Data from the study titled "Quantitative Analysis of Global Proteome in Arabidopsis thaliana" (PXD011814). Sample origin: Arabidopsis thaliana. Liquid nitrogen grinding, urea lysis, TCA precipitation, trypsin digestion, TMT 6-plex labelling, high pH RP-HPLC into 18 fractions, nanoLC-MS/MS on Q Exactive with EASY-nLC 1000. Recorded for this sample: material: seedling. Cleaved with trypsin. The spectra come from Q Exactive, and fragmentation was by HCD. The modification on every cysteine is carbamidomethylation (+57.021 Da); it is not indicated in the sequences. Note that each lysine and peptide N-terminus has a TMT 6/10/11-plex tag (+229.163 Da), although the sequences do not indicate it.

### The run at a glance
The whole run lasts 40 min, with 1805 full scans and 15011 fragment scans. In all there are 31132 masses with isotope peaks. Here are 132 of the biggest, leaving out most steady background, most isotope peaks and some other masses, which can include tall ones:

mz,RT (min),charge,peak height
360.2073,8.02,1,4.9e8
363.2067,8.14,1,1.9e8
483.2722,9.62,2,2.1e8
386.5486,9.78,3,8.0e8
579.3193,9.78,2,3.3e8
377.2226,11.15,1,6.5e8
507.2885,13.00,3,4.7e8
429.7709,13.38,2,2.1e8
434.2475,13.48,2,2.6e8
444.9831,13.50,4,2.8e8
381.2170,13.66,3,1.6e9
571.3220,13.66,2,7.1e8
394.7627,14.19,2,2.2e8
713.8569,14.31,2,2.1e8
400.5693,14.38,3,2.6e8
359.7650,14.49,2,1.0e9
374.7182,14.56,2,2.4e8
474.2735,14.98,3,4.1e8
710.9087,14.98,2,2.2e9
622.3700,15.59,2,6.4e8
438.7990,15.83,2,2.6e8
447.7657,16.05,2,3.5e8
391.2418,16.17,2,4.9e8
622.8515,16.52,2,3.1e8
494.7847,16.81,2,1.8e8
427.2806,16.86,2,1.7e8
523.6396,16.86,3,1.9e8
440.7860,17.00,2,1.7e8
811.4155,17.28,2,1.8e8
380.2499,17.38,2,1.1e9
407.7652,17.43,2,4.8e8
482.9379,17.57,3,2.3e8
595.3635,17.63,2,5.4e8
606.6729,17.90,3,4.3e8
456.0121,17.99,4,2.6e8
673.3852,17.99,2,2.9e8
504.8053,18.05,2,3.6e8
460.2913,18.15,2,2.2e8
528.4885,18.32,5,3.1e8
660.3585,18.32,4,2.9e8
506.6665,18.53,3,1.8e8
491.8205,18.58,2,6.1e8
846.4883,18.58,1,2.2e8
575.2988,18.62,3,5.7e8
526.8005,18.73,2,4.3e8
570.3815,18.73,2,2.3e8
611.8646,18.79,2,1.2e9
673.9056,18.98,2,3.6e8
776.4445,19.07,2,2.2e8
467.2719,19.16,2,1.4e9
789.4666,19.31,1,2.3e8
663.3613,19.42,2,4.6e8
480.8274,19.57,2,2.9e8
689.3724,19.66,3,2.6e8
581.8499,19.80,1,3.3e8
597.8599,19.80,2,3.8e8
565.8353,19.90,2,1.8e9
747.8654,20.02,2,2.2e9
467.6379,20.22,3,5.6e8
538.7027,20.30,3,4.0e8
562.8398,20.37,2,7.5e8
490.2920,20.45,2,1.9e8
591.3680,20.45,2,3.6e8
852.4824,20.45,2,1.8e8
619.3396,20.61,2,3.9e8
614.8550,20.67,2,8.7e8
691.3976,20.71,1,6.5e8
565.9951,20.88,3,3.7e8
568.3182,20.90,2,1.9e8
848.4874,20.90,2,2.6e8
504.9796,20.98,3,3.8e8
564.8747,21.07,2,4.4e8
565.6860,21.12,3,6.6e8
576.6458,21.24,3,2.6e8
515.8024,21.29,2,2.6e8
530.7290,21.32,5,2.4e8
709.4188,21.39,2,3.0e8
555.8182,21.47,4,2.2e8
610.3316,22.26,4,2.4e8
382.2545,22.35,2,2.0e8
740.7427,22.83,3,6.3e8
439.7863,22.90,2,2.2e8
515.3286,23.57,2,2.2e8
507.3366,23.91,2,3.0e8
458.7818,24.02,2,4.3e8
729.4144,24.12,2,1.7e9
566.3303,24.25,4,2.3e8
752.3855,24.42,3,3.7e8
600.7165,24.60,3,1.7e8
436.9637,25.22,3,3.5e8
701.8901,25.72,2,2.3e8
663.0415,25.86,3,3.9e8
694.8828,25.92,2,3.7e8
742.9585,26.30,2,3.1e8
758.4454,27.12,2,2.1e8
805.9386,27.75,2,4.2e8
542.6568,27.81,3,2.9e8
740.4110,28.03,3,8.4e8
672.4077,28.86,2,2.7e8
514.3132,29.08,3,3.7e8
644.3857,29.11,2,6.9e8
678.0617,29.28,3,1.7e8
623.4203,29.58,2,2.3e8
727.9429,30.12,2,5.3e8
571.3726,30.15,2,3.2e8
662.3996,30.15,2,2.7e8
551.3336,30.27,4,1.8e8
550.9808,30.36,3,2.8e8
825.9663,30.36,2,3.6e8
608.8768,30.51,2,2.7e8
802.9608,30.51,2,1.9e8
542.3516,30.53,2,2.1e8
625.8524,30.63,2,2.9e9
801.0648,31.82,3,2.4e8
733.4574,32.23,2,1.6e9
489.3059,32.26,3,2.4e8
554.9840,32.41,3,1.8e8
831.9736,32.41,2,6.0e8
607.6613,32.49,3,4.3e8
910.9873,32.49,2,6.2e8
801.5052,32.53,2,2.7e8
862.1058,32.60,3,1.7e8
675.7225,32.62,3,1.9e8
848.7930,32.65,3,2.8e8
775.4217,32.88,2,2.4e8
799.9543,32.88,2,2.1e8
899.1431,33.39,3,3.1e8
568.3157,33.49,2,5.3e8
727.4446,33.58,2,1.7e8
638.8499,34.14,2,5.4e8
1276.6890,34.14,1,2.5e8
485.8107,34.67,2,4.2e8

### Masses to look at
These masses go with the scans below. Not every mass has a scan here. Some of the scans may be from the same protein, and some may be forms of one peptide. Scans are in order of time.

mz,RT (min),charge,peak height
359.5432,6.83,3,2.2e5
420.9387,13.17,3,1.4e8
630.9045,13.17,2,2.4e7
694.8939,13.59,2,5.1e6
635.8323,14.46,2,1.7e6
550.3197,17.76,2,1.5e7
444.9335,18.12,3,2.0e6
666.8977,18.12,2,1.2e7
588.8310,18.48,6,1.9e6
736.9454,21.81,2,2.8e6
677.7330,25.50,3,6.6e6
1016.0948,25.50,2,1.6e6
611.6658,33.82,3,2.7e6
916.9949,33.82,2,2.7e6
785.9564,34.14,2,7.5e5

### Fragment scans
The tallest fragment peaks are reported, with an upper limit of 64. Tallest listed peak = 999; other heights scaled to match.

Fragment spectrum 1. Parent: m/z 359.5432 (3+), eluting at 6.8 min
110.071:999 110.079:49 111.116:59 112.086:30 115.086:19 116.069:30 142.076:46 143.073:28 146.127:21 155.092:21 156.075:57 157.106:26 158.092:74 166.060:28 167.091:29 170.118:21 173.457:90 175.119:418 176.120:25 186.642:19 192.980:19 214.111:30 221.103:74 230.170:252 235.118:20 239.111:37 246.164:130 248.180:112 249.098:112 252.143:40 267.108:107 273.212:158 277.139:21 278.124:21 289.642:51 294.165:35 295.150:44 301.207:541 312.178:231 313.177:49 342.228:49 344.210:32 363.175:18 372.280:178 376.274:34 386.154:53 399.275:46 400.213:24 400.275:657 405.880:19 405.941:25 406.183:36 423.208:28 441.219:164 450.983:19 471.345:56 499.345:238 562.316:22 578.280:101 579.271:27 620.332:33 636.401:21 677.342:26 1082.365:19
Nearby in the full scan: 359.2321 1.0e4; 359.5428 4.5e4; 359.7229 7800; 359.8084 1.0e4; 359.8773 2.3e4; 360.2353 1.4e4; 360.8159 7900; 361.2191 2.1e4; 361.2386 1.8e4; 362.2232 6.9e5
Ion assignments:
mz,ion
175.119,y1 +R
312.178,y2 +H
441.219,y3 +E
578.280,y4 +H
289.642,y4++
677.342,y5 +V
301.207,b1 +A
400.275,b2 +V
499.345,b3 +V
636.401,b4 +H
157.106,y1-H2O
158.092,y1-NH3
294.165,y2-H2O
295.150,y2-NH3
423.208,y3-H2O
273.212,a1
372.280,a2
471.345,a3
239.111,internal-HE-CO
249.098,internal-HE-H2O
267.108,internal-HE
110.071,H immonium
112.086,R-NH3 immonium
230.170,whole tag
First choice: AVVHEHR
Certainty: confident, 99%

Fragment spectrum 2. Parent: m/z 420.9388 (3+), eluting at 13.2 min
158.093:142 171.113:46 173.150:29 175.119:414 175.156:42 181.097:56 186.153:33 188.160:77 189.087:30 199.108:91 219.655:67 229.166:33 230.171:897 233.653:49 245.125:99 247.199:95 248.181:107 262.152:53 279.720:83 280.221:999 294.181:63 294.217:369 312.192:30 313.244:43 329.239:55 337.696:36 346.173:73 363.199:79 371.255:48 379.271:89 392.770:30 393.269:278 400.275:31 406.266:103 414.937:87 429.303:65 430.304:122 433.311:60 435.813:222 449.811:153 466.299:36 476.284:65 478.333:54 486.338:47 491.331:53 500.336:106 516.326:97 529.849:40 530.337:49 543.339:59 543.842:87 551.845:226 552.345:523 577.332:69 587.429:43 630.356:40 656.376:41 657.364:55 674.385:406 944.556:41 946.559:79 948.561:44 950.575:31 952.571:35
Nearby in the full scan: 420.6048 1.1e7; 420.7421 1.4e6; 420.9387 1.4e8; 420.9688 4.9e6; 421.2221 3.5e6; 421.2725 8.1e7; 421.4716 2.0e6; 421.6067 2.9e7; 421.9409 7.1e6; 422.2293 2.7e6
Ion assignments:
mz,ion
175.119,y1 +R
262.152,y2 +S
363.199,y3 +T
476.284,y4 +I
577.332,y5 +T
674.385,y6 +P
337.696,y6++
587.429,b1 +K
294.217,b1++
393.269,b3++ +PT
449.811,b4++ +I
500.336,b5++ +T
158.093,y1-NH3
245.125,y2-NH3
346.173,y3-NH3
656.376,y6-H2O
657.364,y6-NH3
491.331,b5-H2O++
414.937,parent-H2O+++
294.181,internal-PTI-H2O
312.192,internal-PTI
230.171,whole tag
First choice: KPTITSR
Certainty: confident, 99%

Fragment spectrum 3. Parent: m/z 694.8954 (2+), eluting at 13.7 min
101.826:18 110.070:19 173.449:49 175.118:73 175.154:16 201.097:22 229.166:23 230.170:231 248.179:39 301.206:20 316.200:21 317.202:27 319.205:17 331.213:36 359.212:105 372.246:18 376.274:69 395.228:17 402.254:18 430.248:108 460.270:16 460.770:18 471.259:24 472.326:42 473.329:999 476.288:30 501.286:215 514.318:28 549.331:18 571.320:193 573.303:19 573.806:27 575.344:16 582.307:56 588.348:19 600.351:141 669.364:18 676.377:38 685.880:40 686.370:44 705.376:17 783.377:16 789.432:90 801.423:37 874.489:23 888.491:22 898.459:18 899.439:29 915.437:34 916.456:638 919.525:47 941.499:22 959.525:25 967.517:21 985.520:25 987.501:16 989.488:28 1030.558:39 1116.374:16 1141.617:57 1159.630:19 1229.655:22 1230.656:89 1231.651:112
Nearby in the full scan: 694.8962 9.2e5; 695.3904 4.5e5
Ion assignments:
mz,ion
376.274,y1 +K
473.329,y2 +P
588.348,y3 +D
789.432,y5 +SN
888.491,y6 +V
959.525,y7 +A
1030.558,y8 +A
359.212,b1 +E
430.248,b2 +A
501.286,b3 +A
600.351,b4 +V
801.423,b6 +SN
916.456,b7 +D
571.320,y3-NH3
471.259,y7-H2O++
669.364,b5-H2O
898.459,b7-H2O
899.439,b7-NH3
331.213,a1
402.254,a2
685.880,parent-H2O++
686.370,parent-NH3++
230.170,whole tag
First choice: EAAVSNDPK
Certainty: confident, 99%

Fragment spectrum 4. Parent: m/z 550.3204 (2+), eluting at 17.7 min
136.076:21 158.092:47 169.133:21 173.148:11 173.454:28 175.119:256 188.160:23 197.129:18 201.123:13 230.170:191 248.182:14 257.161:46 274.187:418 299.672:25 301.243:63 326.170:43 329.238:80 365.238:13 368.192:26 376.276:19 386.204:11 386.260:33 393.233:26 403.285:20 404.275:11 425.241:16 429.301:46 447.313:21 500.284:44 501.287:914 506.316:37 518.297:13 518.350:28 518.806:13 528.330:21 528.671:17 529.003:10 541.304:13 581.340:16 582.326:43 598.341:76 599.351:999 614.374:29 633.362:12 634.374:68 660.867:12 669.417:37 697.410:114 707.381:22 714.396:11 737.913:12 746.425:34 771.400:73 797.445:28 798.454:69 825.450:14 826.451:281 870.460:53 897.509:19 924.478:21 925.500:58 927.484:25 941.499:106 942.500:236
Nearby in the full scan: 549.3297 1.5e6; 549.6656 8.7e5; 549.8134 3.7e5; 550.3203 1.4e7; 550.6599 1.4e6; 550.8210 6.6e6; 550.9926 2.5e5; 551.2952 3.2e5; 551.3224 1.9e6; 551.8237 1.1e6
Ion assignments:
mz,ion
175.119,y1 +R
274.187,y2 +V
599.351,y5 +PVE
771.400,y7 +GD
386.204,y7++
329.238,b1 +V
386.260,b2 +G
501.287,b3 +D
598.341,b4 +P
697.410,b5 +V
826.451,b6 +E
158.092,y1-NH3
257.161,y2-NH3
581.340,y5-H2O
582.326,y5-NH3
301.243,a1
669.417,a5
798.454,a6
169.133,internal-PV-CO
197.129,internal-PV
326.170,internal-PVE
425.241,internal-PVEV
230.170,whole tag
First choice: VGDPVEVR
Certainty: confident, 99%

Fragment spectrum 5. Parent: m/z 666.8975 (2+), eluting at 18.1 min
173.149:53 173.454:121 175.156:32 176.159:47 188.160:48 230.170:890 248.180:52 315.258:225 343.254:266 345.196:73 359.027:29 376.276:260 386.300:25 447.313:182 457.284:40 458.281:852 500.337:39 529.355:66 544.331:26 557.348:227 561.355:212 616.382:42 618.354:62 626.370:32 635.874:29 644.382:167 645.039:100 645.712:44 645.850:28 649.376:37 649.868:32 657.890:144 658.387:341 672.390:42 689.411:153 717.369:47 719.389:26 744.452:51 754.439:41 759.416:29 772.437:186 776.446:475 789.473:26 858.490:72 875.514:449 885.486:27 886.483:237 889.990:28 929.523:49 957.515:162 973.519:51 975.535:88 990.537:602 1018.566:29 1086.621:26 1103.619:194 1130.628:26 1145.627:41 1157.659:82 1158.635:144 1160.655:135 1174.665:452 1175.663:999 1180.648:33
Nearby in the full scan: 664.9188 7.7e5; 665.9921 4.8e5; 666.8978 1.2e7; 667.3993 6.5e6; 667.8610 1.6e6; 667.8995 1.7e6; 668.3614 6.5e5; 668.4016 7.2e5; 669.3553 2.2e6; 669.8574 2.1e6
Ion assignments:
mz,ion
376.276,y1 +K
447.313,y2 +A
561.355,y3 +N
689.411,y4 +Q
776.446,y5 +S
875.514,y6 +V
990.537,y7 +D
343.254,b1 +I
458.281,b2 +D
557.348,b3 +V
644.382,b4 +S
772.437,b5 +Q
886.483,b6 +N
957.515,b7 +A
544.331,y3-NH3
672.390,y4-NH3
759.416,y5-NH3
858.490,y6-NH3
973.519,y7-NH3
626.370,b4-H2O
315.258,a1
529.355,a3
616.382,a4
929.523,a7
657.890,parent-H2O++
658.387,parent-NH3++
230.170,whole tag
First choice: IDVSQNAK
Certainty: confident, 99%

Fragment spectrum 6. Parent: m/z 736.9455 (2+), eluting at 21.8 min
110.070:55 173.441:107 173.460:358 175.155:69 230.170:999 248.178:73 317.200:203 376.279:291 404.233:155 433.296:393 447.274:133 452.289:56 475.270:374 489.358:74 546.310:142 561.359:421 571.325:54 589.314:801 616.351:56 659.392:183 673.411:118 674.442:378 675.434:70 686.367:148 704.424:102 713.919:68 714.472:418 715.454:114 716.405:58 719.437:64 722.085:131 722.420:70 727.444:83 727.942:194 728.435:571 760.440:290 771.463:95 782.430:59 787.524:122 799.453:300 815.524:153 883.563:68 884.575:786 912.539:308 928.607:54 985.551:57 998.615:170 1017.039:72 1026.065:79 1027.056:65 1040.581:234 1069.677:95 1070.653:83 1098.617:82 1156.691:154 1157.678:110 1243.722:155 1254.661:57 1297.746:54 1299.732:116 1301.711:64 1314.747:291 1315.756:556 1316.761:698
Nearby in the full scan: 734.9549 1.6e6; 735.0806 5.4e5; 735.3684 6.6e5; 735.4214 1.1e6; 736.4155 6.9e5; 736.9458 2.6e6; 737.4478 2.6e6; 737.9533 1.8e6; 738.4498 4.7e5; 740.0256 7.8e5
Ion assignments:
mz,ion
376.279,y1 +K
433.296,y2 +G
561.359,y3 +Q
674.442,y4 +L
787.524,y5 +L
884.575,y6 +P
998.615,y7 +N
1156.691,y9 +SA
317.200,b1 +S
404.233,b2 +S
475.270,b3 +A
589.314,b4 +N
686.367,b5 +P
799.453,b6 +L
912.539,b7 +L
1040.581,b8 +Q
782.430,b6-NH3
447.274,a3
727.942,parent-H2O++
728.435,parent-NH3++
452.289,internal-PLLQ
230.170,whole tag
First choice: SSANPLLQGK
Certainty: confident, 99%

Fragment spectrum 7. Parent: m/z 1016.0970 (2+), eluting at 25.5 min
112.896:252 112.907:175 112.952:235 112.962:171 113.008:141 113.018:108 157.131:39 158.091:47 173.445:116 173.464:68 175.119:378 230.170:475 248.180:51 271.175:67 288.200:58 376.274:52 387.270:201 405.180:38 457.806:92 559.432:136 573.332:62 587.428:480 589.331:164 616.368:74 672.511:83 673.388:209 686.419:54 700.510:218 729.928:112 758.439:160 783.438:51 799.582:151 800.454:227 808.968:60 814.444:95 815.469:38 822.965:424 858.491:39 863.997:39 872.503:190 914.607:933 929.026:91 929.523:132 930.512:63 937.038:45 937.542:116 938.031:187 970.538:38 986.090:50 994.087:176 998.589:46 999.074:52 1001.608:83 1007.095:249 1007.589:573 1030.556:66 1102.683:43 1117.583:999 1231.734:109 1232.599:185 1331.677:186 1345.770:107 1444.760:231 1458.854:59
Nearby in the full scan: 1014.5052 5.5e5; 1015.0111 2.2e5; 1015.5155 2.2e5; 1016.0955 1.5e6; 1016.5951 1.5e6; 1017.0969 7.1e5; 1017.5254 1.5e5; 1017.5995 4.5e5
Ion assignments:
mz,ion
175.119,y1 +R
288.200,y2 +L
387.270,y3 +V
573.332,y5 +GE
686.419,y6 +L
800.454,y7 +N
1030.556,y9 +TE
1117.583,y10 +S
1232.599,y11 +D
1331.677,y12 +V
1444.760,y13 +I
587.428,b1 +K
700.510,b2 +I
799.582,b3 +V
914.607,b4 +D
1102.683,b6 +ST
1231.734,b7 +E
616.368,b7++
1345.770,b8 +N
673.388,b8++
1458.854,b9 +L
729.928,b9++
758.439,b10++ +G
822.965,b11++ +E
872.503,b12++ +V
929.026,b13++ +L
158.091,y1-NH3
271.175,y2-NH3
783.438,y7-NH3
814.444,b11-NH3++
559.432,a1
672.511,a2
1007.095,parent-H2O++
1007.589,parent-NH3++
230.170,whole tag
929.523,b13++ M+1
First choice: KIVDSTENLGEVLR
Certainty: confident, 99%

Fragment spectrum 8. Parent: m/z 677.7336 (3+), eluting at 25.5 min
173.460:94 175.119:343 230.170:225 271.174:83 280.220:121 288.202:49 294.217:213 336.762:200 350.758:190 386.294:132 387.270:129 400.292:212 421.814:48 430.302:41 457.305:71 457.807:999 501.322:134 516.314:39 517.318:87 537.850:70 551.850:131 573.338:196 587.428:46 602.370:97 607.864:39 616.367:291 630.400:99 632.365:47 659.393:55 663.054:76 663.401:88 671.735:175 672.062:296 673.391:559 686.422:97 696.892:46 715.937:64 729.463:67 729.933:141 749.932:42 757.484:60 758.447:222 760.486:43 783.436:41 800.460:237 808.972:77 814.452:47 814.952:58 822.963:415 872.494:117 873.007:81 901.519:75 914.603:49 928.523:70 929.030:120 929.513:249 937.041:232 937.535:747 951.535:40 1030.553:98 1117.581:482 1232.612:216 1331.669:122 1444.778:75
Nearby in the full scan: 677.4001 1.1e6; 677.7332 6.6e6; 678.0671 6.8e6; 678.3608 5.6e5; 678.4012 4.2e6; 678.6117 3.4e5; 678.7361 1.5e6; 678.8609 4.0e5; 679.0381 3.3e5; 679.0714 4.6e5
Same neutral mass as scan 7, in a different charge state and at about the same time. The peaks in common include that scan's y5, y6, y7, y9, y10, y11, y12 and y13.
Ion assignments:
mz,ion
175.119,y1 +R
288.202,y2 +L
387.270,y3 +V
516.314,y4 +E
573.338,y5 +G
686.422,y6 +L
800.460,y7 +N
929.513,y8 +E
1030.553,y9 +T
1117.581,y10 +S
1232.612,y11 +D
1331.669,y12 +V
1444.778,y13 +I
587.428,b1 +K
294.217,b1++
350.758,b2++ +I
400.292,b3++ +V
914.603,b4 +D
457.807,b4++
501.322,b5++ +S
551.850,b6++ +T
616.367,b7++ +E
673.391,b8++ +N
729.933,b9++ +L
758.447,b10++ +G
822.963,b11++ +E
872.494,b12++ +V
929.030,b13++ +L
271.174,y2-NH3
783.436,y7-NH3
607.864,b7-NH3++
749.932,b10-NH3++
814.452,b11-NH3++
671.735,parent-H2O+++
672.062,parent-NH3+++
230.170,whole tag
814.952,b11-NH3++ M+1
First choice: KIVDSTENLGEVLR
Certainty: confident, 99%

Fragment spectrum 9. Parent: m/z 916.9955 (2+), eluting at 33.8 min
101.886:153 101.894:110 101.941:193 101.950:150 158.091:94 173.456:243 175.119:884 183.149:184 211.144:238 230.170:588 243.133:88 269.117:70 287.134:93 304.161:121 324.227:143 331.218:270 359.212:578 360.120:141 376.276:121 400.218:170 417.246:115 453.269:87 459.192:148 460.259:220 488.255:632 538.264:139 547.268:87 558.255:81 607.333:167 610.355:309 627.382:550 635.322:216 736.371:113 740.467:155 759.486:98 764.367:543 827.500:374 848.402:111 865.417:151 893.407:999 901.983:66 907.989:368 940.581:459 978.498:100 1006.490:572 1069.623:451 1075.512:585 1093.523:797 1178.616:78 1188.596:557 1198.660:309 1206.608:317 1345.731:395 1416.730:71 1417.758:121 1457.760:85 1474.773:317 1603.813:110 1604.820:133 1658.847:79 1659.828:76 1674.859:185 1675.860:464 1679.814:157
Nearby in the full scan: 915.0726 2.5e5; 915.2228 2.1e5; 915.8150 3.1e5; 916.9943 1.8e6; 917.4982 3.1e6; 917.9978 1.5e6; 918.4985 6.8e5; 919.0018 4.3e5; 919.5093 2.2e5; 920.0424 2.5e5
Ion assignments:
mz,ion
175.119,y1 +R
304.161,y2 +E
417.246,y3 +L
627.382,y5 +PI
740.467,y6 +I
827.500,y7 +S
940.581,y8 +I
1069.623,y9 +E
1198.660,y10 +E
1345.731,y11 +F
1474.773,y12 +E
359.212,b1 +E
488.255,b2 +E
635.322,b3 +F
764.367,b4 +E
893.407,b5 +E
1006.490,b6 +I
1093.523,b7 +S
1206.608,b8 +I
1416.730,b10 +PI
158.091,y1-NH3
287.134,y2-NH3
400.218,y3-NH3
610.355,y5-NH3
1457.760,y12-NH3
1075.512,b7-H2O
1188.596,b8-H2O
331.218,a1
460.259,a2
607.333,a3
736.371,a4
865.417,a5
978.498,a6
1178.616,a8
907.989,parent-H2O++
183.149,internal-IP-CO
211.144,internal-IP
243.133,internal-EI
324.227,internal-IPI
453.269,internal-PILE
230.170,whole tag
First choice: EEFEEISIPILER
Certainty: confident, 99%

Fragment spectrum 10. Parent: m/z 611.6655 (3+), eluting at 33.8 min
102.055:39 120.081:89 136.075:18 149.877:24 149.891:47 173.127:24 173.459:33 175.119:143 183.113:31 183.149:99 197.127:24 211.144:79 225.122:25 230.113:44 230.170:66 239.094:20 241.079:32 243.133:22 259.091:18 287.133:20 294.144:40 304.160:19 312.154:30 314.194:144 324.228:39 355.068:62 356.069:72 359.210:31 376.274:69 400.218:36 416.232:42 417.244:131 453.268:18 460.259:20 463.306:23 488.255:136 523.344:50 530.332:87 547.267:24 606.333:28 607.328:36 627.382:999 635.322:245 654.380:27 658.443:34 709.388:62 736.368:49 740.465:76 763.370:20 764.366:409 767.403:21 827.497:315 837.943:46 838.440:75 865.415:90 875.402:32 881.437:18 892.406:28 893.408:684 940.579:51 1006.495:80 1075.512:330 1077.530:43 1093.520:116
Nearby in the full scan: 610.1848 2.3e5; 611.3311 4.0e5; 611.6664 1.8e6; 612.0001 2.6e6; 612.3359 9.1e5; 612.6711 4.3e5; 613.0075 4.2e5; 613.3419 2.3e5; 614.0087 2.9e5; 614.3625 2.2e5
The same neutral mass as scan 9, at another charge and at about the same time. The peaks in common include scan 9's b7, y1, y2, y3, y5, y6, y7 and y8.
Ion assignments:
mz,ion
175.119,y1 +R
304.160,y2 +E
417.244,y3 +L
530.332,y4 +I
627.382,y5 +P
314.194,y5++
740.465,y6 +I
827.497,y7 +S
940.579,y8 +I
359.210,b1 +E
488.255,b2 +E
635.322,b3 +F
764.366,b4 +E
893.408,b5 +E
1006.495,b6 +I
1093.520,b7 +S
287.133,y2-NH3
400.218,y3-NH3
875.402,b5-H2O
1075.512,b7-H2O
460.259,a2
607.328,a3
736.368,a4
865.415,a5
183.149,internal-IP-CO
211.144,internal-IP
225.122,internal-EI-H2O
241.079,internal-EE-H2O
243.133,internal-EI
259.091,internal-EE
324.228,internal-IPI
453.268,internal-PILE
102.055,E immonium
120.081,F immonium
230.170,whole tag
First choice: EEFEEISIPILER
Certainty: confident, 99%

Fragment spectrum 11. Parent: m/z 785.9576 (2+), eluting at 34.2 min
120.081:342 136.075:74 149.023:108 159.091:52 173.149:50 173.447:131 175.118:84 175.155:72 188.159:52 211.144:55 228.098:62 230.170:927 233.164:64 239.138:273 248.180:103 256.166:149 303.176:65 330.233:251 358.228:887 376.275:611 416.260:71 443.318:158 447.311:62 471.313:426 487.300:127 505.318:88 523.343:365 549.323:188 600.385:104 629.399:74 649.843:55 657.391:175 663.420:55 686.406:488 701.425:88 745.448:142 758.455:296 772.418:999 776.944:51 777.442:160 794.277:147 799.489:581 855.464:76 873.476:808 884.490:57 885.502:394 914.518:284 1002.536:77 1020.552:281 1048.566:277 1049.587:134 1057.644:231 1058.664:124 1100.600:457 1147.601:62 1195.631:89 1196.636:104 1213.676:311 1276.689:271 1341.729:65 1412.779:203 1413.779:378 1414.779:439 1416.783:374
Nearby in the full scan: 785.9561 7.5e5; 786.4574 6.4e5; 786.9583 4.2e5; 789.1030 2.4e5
Ion assignments:
mz,ion
376.275,y1 +K
523.343,y2 +F
686.406,y3 +Y
799.489,y4 +I
914.518,y5 +D
1100.600,y6 +W
1213.676,y7 +I
358.228,b1 +Q
471.313,b2 +I
657.391,b3 +W
772.418,b4 +D
885.502,b5 +I
1048.566,b6 +Y
1195.631,b7 +F
330.233,a1
443.318,a2
629.399,a3
776.944,parent-H2O++
777.442,parent-NH3++
120.081,F immonium
136.075,Y immonium
159.091,W immonium
230.170,whole tag
1196.636,b7 M+1
First choice: QIWDIYFK
Certainty: confident, 99%

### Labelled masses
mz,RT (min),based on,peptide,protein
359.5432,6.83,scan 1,AVVHEHR,chorismate mutase (A0A7G2FDR8)
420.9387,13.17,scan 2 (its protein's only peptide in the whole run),KPTITSR,At2g28720 (or a close relative) (rests on one peptide)
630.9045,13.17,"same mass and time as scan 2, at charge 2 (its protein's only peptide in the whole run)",KPTITSR,At2g28720 (or a close relative) (rests on one peptide)
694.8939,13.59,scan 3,EAAVSNDPK,HSP70-15
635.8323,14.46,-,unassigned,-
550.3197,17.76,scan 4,VGDPVEVR,HSP70-15 (or a close relative)
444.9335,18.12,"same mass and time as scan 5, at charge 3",IDVSQNAK,HSP70-15 (or a close relative)
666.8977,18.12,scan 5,IDVSQNAK,HSP70-15 (or a close relative)
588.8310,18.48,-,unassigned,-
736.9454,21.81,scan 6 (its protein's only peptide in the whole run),SSANPLLQGK,BGAL6 (rests on one peptide)
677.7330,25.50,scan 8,KIVDSTENLGEVLR,chorismate mutase (A0A7G2FDR8) (or a close relative)
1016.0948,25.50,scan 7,KIVDSTENLGEVLR,chorismate mutase (A0A7G2FDR8) (or a close relative)
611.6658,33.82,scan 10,EEFEEISIPILER,HSP70-15 (or a close relative)
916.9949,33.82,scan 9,EEFEEISIPILER,HSP70-15 (or a close relative)
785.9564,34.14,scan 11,QIWDIYFK,chorismate mutase (A0A7G2FDR8)

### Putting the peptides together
- Scans 1, 7, 8 and 11: 3 peptides of chorismate mutase (AT9943_LOCUS18837, A0A7G2FDR8). These scans cover residues 121-128, 466-472 and 563-576 of its 1133 residues. 1 of the peptides could also come from a close relative.
- Scans 3, 4, 5, 9 and 10: 4 peptides of Heat shock 70 kDa protein 15 (HSP70-15, F4HQD4). These scans cover residues 252-259, 301-313, 686-693 and 716-724 of its 831 residues. 3 of the peptides could also come from a close relative.